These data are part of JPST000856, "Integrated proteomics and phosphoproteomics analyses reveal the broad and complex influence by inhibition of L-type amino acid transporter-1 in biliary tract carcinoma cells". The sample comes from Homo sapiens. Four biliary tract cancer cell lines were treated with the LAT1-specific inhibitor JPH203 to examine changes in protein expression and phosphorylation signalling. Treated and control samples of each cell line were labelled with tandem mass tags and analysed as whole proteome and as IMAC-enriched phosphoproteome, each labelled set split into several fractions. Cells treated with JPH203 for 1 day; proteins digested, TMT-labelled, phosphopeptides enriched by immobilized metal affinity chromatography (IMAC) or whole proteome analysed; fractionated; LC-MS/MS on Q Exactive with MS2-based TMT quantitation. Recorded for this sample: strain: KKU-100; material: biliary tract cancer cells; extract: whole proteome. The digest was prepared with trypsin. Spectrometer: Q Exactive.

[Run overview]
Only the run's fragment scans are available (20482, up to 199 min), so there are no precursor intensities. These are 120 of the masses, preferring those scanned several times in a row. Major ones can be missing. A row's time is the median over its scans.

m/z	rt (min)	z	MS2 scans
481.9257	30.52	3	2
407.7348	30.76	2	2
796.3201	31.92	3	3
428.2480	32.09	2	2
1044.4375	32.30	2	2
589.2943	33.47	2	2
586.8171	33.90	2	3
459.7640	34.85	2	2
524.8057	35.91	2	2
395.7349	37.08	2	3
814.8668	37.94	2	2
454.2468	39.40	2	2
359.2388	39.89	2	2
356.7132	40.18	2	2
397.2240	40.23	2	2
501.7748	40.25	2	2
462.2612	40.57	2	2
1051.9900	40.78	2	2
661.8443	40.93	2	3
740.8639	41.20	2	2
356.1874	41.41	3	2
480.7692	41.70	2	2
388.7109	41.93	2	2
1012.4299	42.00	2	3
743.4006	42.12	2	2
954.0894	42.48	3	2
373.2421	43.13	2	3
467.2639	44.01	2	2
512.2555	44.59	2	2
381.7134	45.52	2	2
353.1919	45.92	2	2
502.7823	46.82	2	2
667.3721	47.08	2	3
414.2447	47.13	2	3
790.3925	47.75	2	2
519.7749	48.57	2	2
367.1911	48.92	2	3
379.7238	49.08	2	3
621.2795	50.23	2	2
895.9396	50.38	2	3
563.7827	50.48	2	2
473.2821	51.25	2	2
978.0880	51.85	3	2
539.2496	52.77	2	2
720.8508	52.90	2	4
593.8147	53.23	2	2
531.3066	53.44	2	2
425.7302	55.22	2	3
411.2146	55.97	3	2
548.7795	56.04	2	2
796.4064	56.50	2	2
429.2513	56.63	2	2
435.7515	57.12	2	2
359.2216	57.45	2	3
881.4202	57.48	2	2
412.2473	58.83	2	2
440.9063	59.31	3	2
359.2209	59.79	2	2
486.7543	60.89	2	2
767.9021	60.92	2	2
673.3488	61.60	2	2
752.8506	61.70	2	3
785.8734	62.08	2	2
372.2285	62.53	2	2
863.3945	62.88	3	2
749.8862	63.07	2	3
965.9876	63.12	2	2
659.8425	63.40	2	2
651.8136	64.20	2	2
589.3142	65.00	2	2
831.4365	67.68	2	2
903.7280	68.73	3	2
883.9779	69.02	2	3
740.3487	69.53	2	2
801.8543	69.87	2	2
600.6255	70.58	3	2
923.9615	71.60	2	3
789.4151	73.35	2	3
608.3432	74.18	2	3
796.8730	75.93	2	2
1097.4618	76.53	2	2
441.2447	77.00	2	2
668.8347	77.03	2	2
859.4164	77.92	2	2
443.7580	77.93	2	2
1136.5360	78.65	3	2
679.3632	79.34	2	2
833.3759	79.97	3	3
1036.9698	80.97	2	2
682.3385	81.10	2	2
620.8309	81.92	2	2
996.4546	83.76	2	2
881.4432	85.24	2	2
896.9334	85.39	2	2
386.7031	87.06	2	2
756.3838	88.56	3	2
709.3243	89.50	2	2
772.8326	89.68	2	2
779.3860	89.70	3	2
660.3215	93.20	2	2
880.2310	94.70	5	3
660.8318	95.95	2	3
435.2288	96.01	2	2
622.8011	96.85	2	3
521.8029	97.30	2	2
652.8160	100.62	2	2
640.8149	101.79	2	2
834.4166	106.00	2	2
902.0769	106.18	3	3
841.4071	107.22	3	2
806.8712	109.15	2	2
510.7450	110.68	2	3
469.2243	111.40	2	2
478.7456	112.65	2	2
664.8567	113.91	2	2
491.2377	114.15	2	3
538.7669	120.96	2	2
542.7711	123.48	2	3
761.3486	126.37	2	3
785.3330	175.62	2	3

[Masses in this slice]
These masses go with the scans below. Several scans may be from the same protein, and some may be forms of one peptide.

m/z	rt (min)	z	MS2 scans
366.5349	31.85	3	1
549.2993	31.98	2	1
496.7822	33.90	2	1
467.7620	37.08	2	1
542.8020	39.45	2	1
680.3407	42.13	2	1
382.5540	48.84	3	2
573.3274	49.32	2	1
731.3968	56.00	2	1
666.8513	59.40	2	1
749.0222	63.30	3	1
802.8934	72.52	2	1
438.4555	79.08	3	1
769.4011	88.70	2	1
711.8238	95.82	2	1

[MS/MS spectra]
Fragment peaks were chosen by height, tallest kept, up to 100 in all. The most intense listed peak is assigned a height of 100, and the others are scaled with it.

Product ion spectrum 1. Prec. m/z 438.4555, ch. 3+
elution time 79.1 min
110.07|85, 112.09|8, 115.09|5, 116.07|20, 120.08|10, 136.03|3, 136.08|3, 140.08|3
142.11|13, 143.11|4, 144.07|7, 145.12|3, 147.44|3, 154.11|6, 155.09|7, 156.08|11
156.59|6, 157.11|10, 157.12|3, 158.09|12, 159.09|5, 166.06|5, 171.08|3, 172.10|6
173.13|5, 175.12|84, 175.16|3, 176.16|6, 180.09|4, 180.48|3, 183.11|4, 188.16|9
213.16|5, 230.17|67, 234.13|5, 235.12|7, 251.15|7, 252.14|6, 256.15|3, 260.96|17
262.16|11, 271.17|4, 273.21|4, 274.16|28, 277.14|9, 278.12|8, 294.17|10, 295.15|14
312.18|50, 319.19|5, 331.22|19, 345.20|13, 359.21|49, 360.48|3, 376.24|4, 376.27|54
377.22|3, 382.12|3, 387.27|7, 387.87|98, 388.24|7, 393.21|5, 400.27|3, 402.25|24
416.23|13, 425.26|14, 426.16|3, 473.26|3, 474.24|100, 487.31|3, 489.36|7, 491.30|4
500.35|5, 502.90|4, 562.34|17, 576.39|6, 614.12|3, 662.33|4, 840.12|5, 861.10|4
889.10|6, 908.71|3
Annotated peaks: no assignments
Matches: not identified

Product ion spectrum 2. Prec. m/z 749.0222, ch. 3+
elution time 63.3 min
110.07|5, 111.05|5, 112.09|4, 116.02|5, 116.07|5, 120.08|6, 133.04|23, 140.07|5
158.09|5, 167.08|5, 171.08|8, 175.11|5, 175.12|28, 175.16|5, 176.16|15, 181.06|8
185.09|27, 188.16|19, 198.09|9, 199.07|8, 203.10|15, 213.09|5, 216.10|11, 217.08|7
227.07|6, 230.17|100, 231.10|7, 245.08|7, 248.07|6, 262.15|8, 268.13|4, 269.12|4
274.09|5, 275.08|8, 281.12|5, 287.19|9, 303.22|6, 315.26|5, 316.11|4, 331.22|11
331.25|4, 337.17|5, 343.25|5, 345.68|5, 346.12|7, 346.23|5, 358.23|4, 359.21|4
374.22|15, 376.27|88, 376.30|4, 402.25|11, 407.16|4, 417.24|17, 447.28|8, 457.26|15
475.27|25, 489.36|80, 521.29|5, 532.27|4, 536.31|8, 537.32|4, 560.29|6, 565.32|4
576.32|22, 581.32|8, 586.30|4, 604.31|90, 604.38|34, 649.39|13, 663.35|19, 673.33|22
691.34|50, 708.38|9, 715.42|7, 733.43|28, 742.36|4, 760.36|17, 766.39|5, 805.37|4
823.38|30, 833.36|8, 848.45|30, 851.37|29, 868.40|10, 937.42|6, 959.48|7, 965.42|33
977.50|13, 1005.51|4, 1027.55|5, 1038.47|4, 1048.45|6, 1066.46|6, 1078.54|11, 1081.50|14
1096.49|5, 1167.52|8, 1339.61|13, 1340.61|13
Annotated peaks:
- y1 +K[+229.1629], 376.27
- y2 +L, 489.36
- y3 +D, 604.38
- y4 +E, 733.43
- y5 +D, 848.45
- y6 +E, 977.50
- y7 +T, 1078.54
- b1 +[+229.1629]-G, 287.19
- b2 +S, 374.22
- b3 +T, 475.27
- b4 +E, 604.31
- b5 +S, 691.34
- b6 +C[+57.0215], 851.37
- b7 +N, 965.42
- b8 +T, 1066.46
- b9 +T, 1167.52
- y4-H2O, 715.42
- y6-H2O, 959.48
- b3-H2O, 457.26
- b4-H2O, 586.30
- b5-H2O, 673.33
- b6-H2O, 833.36
- b8-H2O, 1048.45
- a2, 346.23
- a3, 447.28
- a4, 576.32
- a5, 663.35
- a6, 823.38
- a7, 937.42
- a8, 1038.47
- internal-TT-CO, 175.11
- internal-TT-H2O, 185.09
- internal-NT-H2O, 198.09
- internal-ES-H2O, 199.07
- internal-TT, 203.10
- internal-TE-H2O, 213.09
- internal-NT, 216.10
- internal-ES, 217.08
- internal-ED-H2O, 227.07
- internal-TE, 231.10
- internal-ED, 245.08
- internal-SC[+57.0215], 248.07
- internal-C[+57.0215]N, 275.08
- internal-TED, 346.12
- C(cam) immonium, 133.04
- cleaved tag, 230.17
Matches: {"[+229.1629]-GSTESC[+57.0215]NTTTEDEDLK[+229.1629]": 0.99}

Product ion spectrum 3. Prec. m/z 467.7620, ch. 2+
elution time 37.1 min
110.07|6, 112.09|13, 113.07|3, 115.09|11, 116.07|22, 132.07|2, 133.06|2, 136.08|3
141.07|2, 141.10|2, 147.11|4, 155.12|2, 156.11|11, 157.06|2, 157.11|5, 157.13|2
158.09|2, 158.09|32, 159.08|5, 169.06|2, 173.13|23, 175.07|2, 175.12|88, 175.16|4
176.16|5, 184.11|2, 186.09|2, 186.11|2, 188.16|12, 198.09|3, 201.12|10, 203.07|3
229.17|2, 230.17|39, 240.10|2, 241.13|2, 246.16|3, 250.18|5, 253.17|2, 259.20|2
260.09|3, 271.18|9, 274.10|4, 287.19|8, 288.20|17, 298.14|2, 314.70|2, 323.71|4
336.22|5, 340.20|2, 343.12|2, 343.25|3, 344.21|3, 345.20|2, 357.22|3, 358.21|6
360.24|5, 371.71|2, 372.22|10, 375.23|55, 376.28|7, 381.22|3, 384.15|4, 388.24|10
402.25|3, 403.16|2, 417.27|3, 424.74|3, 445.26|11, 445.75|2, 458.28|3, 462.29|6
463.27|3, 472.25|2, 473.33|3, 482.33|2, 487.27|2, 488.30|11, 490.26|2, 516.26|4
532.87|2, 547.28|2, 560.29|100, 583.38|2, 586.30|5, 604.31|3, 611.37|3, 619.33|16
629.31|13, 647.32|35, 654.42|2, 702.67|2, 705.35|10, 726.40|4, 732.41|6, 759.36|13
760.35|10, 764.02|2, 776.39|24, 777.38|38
Annotated peaks:
- y1 +R, 175.12
- y2 +L, 288.20
- y3 +S, 375.23
- y4 +D, 490.26
- y5 +G, 547.28
- b1 +[+229.1629]-G, 287.19
- b2 +T, 388.24
- b3 +G, 445.26
- b4 +D, 560.29
- b5 +S, 647.32
- y1-H2O, 157.11
- y1-NH3, 158.09
- y2-NH3, 271.18
- y3-H2O, 357.22
- y3-NH3, 358.21
- y4-H2O, 472.25
- b5-H2O, 629.31
- a1, 259.20
- a2, 360.24
- a3, 417.27
- a5, 619.33
- internal-TG-H2O, 141.07
- internal-TG, 159.08
- internal-SL-CO, 173.13
- internal-DS-CO, 175.07
- internal-SL, 201.12
- internal-DS, 203.07
- internal-GDS, 260.09
- internal-TGD, 274.10
- R-NH3 immonium, 112.09
- cleaved tag, 230.17
Matches: {"[+229.1629]-GTGDSLR": 0.99}

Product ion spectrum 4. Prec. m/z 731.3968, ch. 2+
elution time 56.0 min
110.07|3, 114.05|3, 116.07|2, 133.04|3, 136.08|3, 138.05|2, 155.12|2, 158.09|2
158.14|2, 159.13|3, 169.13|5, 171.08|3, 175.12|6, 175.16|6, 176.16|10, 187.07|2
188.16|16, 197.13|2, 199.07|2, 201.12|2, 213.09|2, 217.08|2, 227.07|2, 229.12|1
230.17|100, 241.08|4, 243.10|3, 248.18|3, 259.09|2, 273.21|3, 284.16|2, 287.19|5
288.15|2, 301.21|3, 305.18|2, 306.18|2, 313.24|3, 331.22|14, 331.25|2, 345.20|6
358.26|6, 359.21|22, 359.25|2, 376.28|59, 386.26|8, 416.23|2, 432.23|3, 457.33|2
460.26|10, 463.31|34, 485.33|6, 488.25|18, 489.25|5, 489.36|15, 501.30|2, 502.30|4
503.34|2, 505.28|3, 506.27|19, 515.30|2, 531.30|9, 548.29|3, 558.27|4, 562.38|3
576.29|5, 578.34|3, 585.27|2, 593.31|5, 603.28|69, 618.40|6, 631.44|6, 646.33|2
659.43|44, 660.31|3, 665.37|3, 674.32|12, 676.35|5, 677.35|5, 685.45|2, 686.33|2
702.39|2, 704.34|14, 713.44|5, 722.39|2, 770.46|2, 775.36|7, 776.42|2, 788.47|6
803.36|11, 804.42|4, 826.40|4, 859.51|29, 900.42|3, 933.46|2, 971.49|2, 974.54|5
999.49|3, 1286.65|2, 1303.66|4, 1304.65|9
Annotated peaks:
- y1 +K[+229.1629], 376.28
- y2 +S, 463.31
- y3 +V, 562.38
- y4 +P, 659.43
- y5 +E, 788.47
- y6 +A, 859.51
- y7 +N[+0.9840], 974.54
- b1 +[+229.1629]-E, 359.21
- b2 +E, 488.25
- b3 +N[+0.9840], 603.28
- b4 +A, 674.32
- b5 +E, 803.36
- b6 +P, 900.42
- b7 +V, 999.49
- y1-H2O, 358.26
- y1-NH3, 359.25
- y5-H2O, 770.46
- b3-H2O, 585.27
- a1, 331.22
- a2, 460.26
- a4, 646.33
- a7, 971.49
- parent-H2O(2+), 722.39
- internal-PV-CO, 169.13
- internal-N[+0.9840]A, 187.07
- internal-PV, 197.13
- internal-PVS, 284.16
- cleaved tag, 230.17
Matches: {"[+229.1629]-EEN[+0.9840]AEPVSK[+229.1629]": 0.99}

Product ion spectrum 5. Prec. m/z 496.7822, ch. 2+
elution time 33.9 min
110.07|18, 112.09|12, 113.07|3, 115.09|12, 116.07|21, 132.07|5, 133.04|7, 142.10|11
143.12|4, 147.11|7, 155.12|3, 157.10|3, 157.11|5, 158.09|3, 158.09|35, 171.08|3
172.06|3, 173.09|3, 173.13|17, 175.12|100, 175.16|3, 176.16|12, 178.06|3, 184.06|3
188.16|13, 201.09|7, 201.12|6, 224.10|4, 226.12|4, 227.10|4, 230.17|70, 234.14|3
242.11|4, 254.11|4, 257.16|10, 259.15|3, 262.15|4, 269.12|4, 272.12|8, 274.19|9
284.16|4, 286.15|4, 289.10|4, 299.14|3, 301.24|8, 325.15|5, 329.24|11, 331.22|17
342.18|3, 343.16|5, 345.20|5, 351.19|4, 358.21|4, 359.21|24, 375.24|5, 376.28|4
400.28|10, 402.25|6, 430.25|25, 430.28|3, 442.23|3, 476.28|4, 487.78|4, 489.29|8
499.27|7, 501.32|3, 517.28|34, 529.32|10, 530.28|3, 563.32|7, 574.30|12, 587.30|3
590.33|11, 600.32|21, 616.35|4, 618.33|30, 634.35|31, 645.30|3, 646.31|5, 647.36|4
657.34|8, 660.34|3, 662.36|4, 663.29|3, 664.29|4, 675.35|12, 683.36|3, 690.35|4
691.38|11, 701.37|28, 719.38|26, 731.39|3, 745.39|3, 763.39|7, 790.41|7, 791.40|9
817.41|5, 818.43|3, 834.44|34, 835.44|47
Annotated peaks:
- y1 +R, 175.12
- y2 +V, 274.19
- y3 +T, 375.24
- y4 +T, 476.28
- y5 +S, 563.32
- y6 +A, 634.35
- b1 +[+229.1629]-E, 359.21
- b2 +A, 430.25
- b3 +S, 517.28
- b4 +T, 618.33
- b5 +T, 719.38
- y1-H2O, 157.11
- y1-NH3, 158.09
- y2-NH3, 257.16
- y3-NH3, 358.21
- y6-H2O, 616.35
- b3-H2O, 499.27
- b4-H2O, 600.32
- b5-H2O, 701.37
- a1, 331.22
- a2, 402.25
- a3, 489.29
- a5, 691.38
- parent-H2O(2+), 487.78
- internal-TV-CO, 173.13
- internal-TV, 201.12
- R-NH3 immonium, 112.09
- cleaved tag, 230.17
Matches: {"[+229.1629]-EASTTVR": 0.99}

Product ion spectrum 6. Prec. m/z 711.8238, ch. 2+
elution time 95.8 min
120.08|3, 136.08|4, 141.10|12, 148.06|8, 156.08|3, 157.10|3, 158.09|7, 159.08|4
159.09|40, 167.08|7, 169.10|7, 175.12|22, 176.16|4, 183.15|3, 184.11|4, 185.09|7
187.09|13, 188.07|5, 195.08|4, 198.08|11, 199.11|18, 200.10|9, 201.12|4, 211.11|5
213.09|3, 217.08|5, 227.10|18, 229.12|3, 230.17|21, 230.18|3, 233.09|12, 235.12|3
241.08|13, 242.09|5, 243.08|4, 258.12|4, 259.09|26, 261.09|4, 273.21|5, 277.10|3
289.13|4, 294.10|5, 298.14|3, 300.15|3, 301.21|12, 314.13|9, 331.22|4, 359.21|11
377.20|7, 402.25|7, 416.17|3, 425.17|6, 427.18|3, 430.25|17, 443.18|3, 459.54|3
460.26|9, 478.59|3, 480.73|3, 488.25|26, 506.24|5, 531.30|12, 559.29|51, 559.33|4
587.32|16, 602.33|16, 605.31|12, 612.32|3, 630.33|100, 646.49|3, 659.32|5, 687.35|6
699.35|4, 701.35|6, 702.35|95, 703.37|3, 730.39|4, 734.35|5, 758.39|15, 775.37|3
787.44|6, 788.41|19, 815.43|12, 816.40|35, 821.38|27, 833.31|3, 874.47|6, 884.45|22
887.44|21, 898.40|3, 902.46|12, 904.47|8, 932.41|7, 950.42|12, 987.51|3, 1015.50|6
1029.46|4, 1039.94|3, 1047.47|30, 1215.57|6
Annotated peaks:
- y1 +E, 148.06
- y2 +E, 277.10
- b1 +[+229.1629]-A, 301.21
- b2 +E, 430.25
- b3 +E, 559.29
- b4 +A, 630.33
- b5 +W, 816.40
- b6 +A, 887.44
- b7 +Q, 1015.50
- y2-H2O, 259.09
- b4-H2O, 612.32
- a1, 273.21
- a2, 402.25
- a3, 531.30
- a4, 602.33
- a5, 788.41
- a7, 987.51
- W immonium, 159.09
- cleaved tag, 230.17
Matches: {"[+229.1629]-AEEAWAQMEE": 0.99}

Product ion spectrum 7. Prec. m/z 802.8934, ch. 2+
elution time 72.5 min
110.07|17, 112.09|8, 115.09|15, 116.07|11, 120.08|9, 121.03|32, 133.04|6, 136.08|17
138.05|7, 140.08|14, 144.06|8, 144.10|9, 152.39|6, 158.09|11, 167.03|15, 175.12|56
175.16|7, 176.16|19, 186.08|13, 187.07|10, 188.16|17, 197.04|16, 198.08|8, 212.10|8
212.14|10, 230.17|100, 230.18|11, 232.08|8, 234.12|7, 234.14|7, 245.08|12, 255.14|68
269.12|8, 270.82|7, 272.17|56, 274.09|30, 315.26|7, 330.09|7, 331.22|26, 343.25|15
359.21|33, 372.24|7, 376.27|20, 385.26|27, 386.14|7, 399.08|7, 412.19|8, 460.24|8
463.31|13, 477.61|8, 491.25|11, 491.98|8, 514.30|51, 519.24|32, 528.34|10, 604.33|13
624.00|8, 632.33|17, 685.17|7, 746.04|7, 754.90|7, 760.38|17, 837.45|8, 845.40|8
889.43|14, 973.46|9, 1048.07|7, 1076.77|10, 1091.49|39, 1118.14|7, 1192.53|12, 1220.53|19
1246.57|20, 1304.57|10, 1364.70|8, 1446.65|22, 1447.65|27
Annotated peaks:
- y1 +R, 175.12
- y2 +P, 272.17
- y3 +I, 385.26
- y4 +E, 514.30
- y7 +ESD, 845.40
- y8 +Q, 973.46
- y10 +C[+57.0215]L, 1246.57
- b1 +[+229.1629]-E, 359.21
- b2 +C[+57.0215], 519.24
- b3 +L, 632.33
- b4 +Q, 760.38
- b5 +E, 889.43
- b7 +SD, 1091.49
- b8 +E, 1220.53
- y1-NH3, 158.09
- y2-NH3, 255.14
- a1, 331.22
- a2, 491.25
- a3, 604.33
- a8, 1192.53
- internal-DE, 245.08
- R-NH3 immonium, 112.09
- C(cam) immonium, 133.04
- cleaved tag, 230.17
Matches: {"[+229.1629]-EC[+57.0215]LQESDEIPR": 0.99}

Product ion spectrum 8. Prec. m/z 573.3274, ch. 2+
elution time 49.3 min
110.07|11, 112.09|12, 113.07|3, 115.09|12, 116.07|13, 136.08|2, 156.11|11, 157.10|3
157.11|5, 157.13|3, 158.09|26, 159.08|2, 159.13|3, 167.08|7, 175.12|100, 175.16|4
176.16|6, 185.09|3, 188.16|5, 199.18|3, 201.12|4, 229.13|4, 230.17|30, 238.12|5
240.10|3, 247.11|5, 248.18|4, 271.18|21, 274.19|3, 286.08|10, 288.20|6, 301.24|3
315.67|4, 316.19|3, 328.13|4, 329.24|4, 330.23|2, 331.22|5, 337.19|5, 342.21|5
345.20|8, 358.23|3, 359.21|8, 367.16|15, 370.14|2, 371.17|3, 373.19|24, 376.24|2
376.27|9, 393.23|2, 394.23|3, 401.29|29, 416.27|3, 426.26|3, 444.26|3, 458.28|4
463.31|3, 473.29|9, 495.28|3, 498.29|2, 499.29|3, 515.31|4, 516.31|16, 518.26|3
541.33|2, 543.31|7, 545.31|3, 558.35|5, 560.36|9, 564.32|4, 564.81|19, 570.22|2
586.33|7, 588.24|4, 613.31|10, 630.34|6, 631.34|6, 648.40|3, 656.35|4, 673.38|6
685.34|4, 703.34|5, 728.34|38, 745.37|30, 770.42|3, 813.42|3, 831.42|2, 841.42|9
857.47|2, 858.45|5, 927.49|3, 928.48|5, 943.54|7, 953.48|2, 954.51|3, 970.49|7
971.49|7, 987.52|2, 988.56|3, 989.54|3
Annotated peaks:
- y1 +R, 175.12
- y2 +L, 288.20
- y3 +I, 401.29
- y4 +D, 516.31
- y5 +D, 631.34
- y6(2+) +R, 394.23
- b1 +[+229.1629]-E, 359.21
- b2 +R, 515.31
- b3 +D, 630.34
- b4 +D, 745.37
- b4(2+), 373.19
- b5 +I, 858.45
- y1-H2O, 157.11
- y1-NH3, 158.09
- y2-NH3, 271.18
- y4-NH3, 499.29
- b2-NH3, 498.29
- b3-NH3, 613.31
- b4-NH3, 728.34
- b5-NH3, 841.42
- b6-NH3, 954.51
- a1, 331.22
- parent-H2O(2+), 564.32
- parent-NH3(2+), 564.81
- R-NH3 immonium, 112.09
- cleaved tag, 230.17
Matches: {"[+229.1629]-ERDDILR": 0.99}

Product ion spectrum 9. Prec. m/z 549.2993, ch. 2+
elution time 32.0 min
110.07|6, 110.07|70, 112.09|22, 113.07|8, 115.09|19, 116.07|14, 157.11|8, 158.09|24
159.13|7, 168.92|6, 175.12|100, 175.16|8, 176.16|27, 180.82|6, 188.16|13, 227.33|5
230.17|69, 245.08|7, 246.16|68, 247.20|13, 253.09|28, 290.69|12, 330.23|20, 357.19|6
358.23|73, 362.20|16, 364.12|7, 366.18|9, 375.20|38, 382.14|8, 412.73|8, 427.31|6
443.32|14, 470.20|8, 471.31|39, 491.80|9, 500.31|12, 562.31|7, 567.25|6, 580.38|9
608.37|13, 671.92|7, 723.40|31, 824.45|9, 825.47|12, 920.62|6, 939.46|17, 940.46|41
Annotated peaks:
- y1 +R, 175.12
- y2 +A, 246.16
- y3 +E, 375.20
- b1 +[+229.1629]-Q, 358.23
- b2 +L, 471.31
- b3 +H, 608.37
- b4 +D, 723.40
- b4(2+), 362.20
- y1-H2O, 157.11
- y1-NH3, 158.09
- y3-H2O, 357.19
- a1, 330.23
- a2, 443.32
- a3, 580.38
- internal-DE, 245.08
- internal-HD, 253.09
- internal-HDE-H2O, 364.12
- internal-LHD, 366.18
- internal-HDE, 382.14
- H immonium, 110.07
- R-NH3 immonium, 112.09
- cleaved tag, 230.17
Matches: {"[+229.1629]-QLHDEAR": 0.98}

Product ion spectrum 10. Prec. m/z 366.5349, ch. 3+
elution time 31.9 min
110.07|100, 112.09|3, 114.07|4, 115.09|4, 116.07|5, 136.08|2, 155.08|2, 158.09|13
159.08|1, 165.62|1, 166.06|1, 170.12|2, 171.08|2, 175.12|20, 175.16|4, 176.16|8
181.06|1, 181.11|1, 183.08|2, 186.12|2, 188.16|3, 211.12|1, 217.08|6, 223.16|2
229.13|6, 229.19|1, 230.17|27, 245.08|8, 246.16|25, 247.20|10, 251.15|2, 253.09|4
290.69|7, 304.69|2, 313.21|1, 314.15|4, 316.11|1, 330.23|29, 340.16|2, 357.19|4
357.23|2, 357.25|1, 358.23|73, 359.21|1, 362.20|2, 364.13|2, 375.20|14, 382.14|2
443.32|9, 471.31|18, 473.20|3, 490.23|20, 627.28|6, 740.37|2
The same neutral mass as scan 9, at another charge and at about the same time. Shared peaks include scan 9's b1, b2, b4(2+), y1, y2 and y3.
Annotated peaks:
- y1 +R, 175.12
- y2 +A, 246.16
- y3 +E, 375.20
- y4 +D, 490.23
- y5 +H, 627.28
- y5(2+), 314.15
- y6 +L, 740.37
- b1 +[+229.1629]-Q, 358.23
- b2 +L, 471.31
- b3(2+) +H, 304.69
- b4(2+) +D, 362.20
- y1-NH3, 158.09
- y2-NH3, 229.13
- y3-H2O, 357.19
- y4-NH3, 473.20
- a1, 330.23
- a2, 443.32
- internal-DE-CO, 217.08
- internal-LH-CO, 223.16
- internal-DE, 245.08
- internal-LH, 251.15
- internal-HD, 253.09
- internal-DEA, 316.11
- internal-HDE-H2O, 364.13
- internal-HDE, 382.14
- H immonium, 110.07
- R-NH3 immonium, 112.09
- cleaved tag, 230.17
Matches: {"[+229.1629]-QLHDEAR": 0.99}

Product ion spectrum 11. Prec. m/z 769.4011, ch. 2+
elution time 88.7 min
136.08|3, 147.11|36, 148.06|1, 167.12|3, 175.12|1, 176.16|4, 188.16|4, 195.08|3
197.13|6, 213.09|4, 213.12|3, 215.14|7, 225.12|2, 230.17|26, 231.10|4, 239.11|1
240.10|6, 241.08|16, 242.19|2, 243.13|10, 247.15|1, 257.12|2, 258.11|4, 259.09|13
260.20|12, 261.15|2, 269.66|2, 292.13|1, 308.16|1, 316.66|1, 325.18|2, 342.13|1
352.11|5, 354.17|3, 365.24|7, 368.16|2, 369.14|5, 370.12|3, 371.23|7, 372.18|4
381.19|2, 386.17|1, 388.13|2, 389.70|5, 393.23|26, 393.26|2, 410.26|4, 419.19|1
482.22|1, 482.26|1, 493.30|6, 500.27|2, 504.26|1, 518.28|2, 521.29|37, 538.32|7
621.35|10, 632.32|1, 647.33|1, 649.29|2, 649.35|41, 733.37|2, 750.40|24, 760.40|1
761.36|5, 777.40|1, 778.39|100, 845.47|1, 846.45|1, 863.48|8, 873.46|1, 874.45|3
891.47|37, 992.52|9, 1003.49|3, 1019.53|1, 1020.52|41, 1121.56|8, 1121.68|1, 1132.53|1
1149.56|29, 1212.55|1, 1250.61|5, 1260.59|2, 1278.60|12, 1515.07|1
Annotated peaks: no assignments
Matches: no peptide assigned

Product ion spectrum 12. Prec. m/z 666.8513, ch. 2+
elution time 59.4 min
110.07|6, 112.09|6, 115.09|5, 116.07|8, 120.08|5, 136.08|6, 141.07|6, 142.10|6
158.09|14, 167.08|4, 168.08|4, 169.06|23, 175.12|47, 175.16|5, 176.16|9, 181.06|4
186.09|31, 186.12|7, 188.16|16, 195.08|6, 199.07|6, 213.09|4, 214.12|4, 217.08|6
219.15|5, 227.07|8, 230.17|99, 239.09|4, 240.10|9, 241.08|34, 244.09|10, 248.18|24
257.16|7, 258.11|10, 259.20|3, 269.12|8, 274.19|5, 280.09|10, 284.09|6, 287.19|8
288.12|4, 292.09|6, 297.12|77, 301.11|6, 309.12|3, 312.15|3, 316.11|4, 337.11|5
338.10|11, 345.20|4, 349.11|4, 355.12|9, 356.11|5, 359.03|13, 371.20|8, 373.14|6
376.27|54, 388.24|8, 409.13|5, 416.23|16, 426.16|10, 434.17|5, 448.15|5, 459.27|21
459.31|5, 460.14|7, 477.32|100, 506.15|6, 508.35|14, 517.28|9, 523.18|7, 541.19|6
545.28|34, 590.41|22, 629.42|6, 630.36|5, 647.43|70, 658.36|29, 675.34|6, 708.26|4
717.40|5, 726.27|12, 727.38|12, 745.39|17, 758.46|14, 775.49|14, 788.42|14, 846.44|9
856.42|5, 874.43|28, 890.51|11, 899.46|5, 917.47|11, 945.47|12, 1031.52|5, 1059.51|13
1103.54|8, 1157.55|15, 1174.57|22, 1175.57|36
Annotated peaks:
- y1 +R, 175.12
- y2 +V, 274.19
- y4 +AN, 459.27
- y6 +SE, 675.34
- y7 +L, 788.42
- y8 +E, 917.47
- b1 +[+229.1629]-G, 287.19
- b2 +E, 416.23
- b3 +E, 545.28
- b4 +L, 658.36
- b5 +S, 745.39
- b6 +E, 874.43
- b7 +A, 945.47
- b8 +N, 1059.51
- y1-NH3, 158.09
- y2-NH3, 257.16
- y3-NH3, 371.20
- y8-H2O, 899.46
- b5-H2O, 727.38
- b6-H2O, 856.42
- a1, 259.20
- a2, 388.24
- a3, 517.28
- a4, 630.36
- a5, 717.40
- a6, 846.44
- a8, 1031.52
- internal-SEA, 288.12
- R-NH3 immonium, 112.09
- cleaved tag, 230.17
Matches: {"[+229.1629]-GEELSEANVR": 0.99}

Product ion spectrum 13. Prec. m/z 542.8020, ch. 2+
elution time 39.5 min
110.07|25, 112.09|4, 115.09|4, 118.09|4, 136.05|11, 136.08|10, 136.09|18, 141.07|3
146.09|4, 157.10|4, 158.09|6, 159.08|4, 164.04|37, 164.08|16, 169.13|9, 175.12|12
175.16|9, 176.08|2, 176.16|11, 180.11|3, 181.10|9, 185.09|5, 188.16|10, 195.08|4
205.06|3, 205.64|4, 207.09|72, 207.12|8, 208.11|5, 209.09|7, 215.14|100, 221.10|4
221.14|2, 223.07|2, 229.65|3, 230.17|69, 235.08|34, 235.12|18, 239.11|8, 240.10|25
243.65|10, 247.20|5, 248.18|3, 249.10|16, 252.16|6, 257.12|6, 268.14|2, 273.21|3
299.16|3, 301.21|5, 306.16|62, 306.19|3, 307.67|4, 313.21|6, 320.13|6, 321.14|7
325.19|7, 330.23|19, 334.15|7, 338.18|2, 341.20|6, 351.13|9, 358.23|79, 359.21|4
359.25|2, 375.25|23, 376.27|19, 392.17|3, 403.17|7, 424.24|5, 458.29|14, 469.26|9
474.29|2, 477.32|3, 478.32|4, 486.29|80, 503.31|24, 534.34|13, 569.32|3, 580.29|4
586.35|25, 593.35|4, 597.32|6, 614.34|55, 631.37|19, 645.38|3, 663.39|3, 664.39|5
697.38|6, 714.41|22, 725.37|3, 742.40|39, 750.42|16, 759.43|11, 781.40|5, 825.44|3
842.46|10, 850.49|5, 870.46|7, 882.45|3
Annotated peaks:
- y1 +V, 118.09
- y2 +P, 215.14
- b1 +[+229.1629]-Q, 358.23
- b2 +Q, 486.29
- b3 +Q, 614.34
- b4 +Q, 742.40
- b5 +Q, 870.46
- y3-H2O, 325.19
- b2-NH3, 469.26
- b3-NH3, 597.32
- b4-NH3, 725.37
- a1, 330.23
- a2, 458.29
- a3, 586.35
- a4, 714.41
- a5, 842.46
- cleaved tag, 230.17
Matches: {"[+229.1629]-QQQQQPV": 0.98}

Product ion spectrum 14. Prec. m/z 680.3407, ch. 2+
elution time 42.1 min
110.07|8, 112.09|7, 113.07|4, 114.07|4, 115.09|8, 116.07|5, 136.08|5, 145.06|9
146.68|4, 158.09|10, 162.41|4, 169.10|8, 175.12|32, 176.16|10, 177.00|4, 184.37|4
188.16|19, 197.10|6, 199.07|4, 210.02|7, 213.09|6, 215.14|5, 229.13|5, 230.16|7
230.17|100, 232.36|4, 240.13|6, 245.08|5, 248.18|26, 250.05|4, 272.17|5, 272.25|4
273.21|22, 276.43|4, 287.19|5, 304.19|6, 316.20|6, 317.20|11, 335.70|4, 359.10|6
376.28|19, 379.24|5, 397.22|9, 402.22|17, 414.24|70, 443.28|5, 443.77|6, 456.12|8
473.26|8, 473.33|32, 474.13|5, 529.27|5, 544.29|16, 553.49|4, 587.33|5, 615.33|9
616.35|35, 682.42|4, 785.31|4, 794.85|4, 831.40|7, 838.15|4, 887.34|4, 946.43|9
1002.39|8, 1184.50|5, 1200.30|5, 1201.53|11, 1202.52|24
Annotated peaks:
- y1 +R, 175.12
- y4 +PAA, 414.24
- y5 +D, 529.27
- b1 +[+229.1629]-G, 287.19
- b2 +D, 402.22
- b3 +A, 473.26
- b4 +A, 544.29
- b5 +A, 615.33
- b7 +TD, 831.40
- b8 +D, 946.43
- y1-NH3, 158.09
- y2-NH3, 229.13
- y4-NH3, 397.22
- a5, 587.33
- internal-PAA, 240.13
- R-NH3 immonium, 112.09
- cleaved tag, 230.17
Matches: {"[+229.1629]-GDAAATDDPAAR": 0.99}

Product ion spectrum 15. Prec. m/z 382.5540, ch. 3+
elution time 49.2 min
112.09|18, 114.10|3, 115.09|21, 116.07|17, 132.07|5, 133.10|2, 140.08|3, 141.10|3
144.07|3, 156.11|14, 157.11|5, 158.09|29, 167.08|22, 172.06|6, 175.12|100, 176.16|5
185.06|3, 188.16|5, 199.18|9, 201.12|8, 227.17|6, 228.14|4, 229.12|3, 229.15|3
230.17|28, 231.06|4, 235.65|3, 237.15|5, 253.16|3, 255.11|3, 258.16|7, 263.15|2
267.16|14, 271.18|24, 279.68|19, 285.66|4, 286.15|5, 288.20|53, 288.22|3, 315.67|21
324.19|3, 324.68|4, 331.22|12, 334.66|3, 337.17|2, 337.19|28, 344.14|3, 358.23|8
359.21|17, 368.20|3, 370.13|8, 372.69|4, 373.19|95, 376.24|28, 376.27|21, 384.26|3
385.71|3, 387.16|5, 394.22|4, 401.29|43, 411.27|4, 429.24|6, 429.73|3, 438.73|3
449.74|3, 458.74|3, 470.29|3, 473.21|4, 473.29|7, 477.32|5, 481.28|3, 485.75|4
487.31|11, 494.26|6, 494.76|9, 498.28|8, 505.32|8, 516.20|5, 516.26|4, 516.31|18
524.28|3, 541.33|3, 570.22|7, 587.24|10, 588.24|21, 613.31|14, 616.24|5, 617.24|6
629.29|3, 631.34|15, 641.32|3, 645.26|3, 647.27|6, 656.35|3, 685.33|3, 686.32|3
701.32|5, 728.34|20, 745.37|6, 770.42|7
Same neutral mass as scan 8, in a different charge state and at about the same time. Shared peaks include scan 8's b4, b4(2+), y1, y2, y3, y4, y5 and y6(2+).
Annotated peaks:
- y1 +R, 175.12
- y2 +L, 288.20
- y3 +I, 401.29
- y4 +D, 516.31
- y5 +D, 631.34
- y6(2+) +R, 394.22
- b1 +[+229.1629]-E, 359.21
- b2(2+) +R, 258.16
- b3(2+) +D, 315.67
- b4 +D, 745.37
- b4(2+), 373.19
- b5(2+) +I, 429.73
- y1-H2O, 157.11
- y1-NH3, 158.09
- y2-NH3, 271.18
- y3-NH3, 384.26
- y6-NH3, 770.42
- y6-NH3(2+), 385.71
- b2-NH3, 498.28
- b3-NH3, 613.31
- b4-NH3, 728.34
- a1, 331.22
- internal-IL-CO, 199.18
- internal-DI-CO, 201.12
- internal-IL, 227.17
- internal-DI, 229.12
- internal-DD, 231.06
- internal-DDI, 344.14
- internal-RDD, 387.16
- R-NH3 immonium, 112.09
- cleaved tag, 230.17
Matches: {"[+229.1629]-ERDDILR": 0.99}

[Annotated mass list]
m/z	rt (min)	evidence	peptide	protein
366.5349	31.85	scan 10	[+229.1629]-QLHDEAR	VCL
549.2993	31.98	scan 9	[+229.1629]-QLHDEAR	VCL
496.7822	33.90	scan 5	[+229.1629]-EASTTVR	NOMO2 (or a close relative)
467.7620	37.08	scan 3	[+229.1629]-GTGDSLR	SRSF11
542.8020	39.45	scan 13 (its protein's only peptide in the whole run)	[+229.1629]-QQQQQPV	POLR1G (rests on one peptide)
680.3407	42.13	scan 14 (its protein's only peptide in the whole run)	[+229.1629]-GDAAATDDPAAR	DPP9 (rests on one peptide)
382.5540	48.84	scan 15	[+229.1629]-ERDDILR	VCL
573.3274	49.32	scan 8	[+229.1629]-ERDDILR	VCL
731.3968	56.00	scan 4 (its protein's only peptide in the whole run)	[+229.1629]-EEN[+0.9840]AEPVSK[+229.1629]	FAF1 (rests on one peptide)
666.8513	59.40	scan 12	[+229.1629]-GEELSEANVR	DCTN1
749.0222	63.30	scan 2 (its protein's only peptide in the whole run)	[+229.1629]-GSTESC[+57.0215]NTTTEDEDLK[+229.1629]	CAMK2G (rests on one peptide)
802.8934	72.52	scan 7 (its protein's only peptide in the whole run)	[+229.1629]-EC[+57.0215]LQESDEIPR	IFT52 (rests on one peptide)
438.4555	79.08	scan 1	unknown	-
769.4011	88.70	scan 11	unknown	-
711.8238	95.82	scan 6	[+229.1629]-AEEAWAQMEE	EEF2K

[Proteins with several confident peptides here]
- Scans 8, 9, 10 and 15: 2 peptides of Vinculin (VCL, P18206). These scans cover residues 427-433 and 904-910 of its 1134 residues.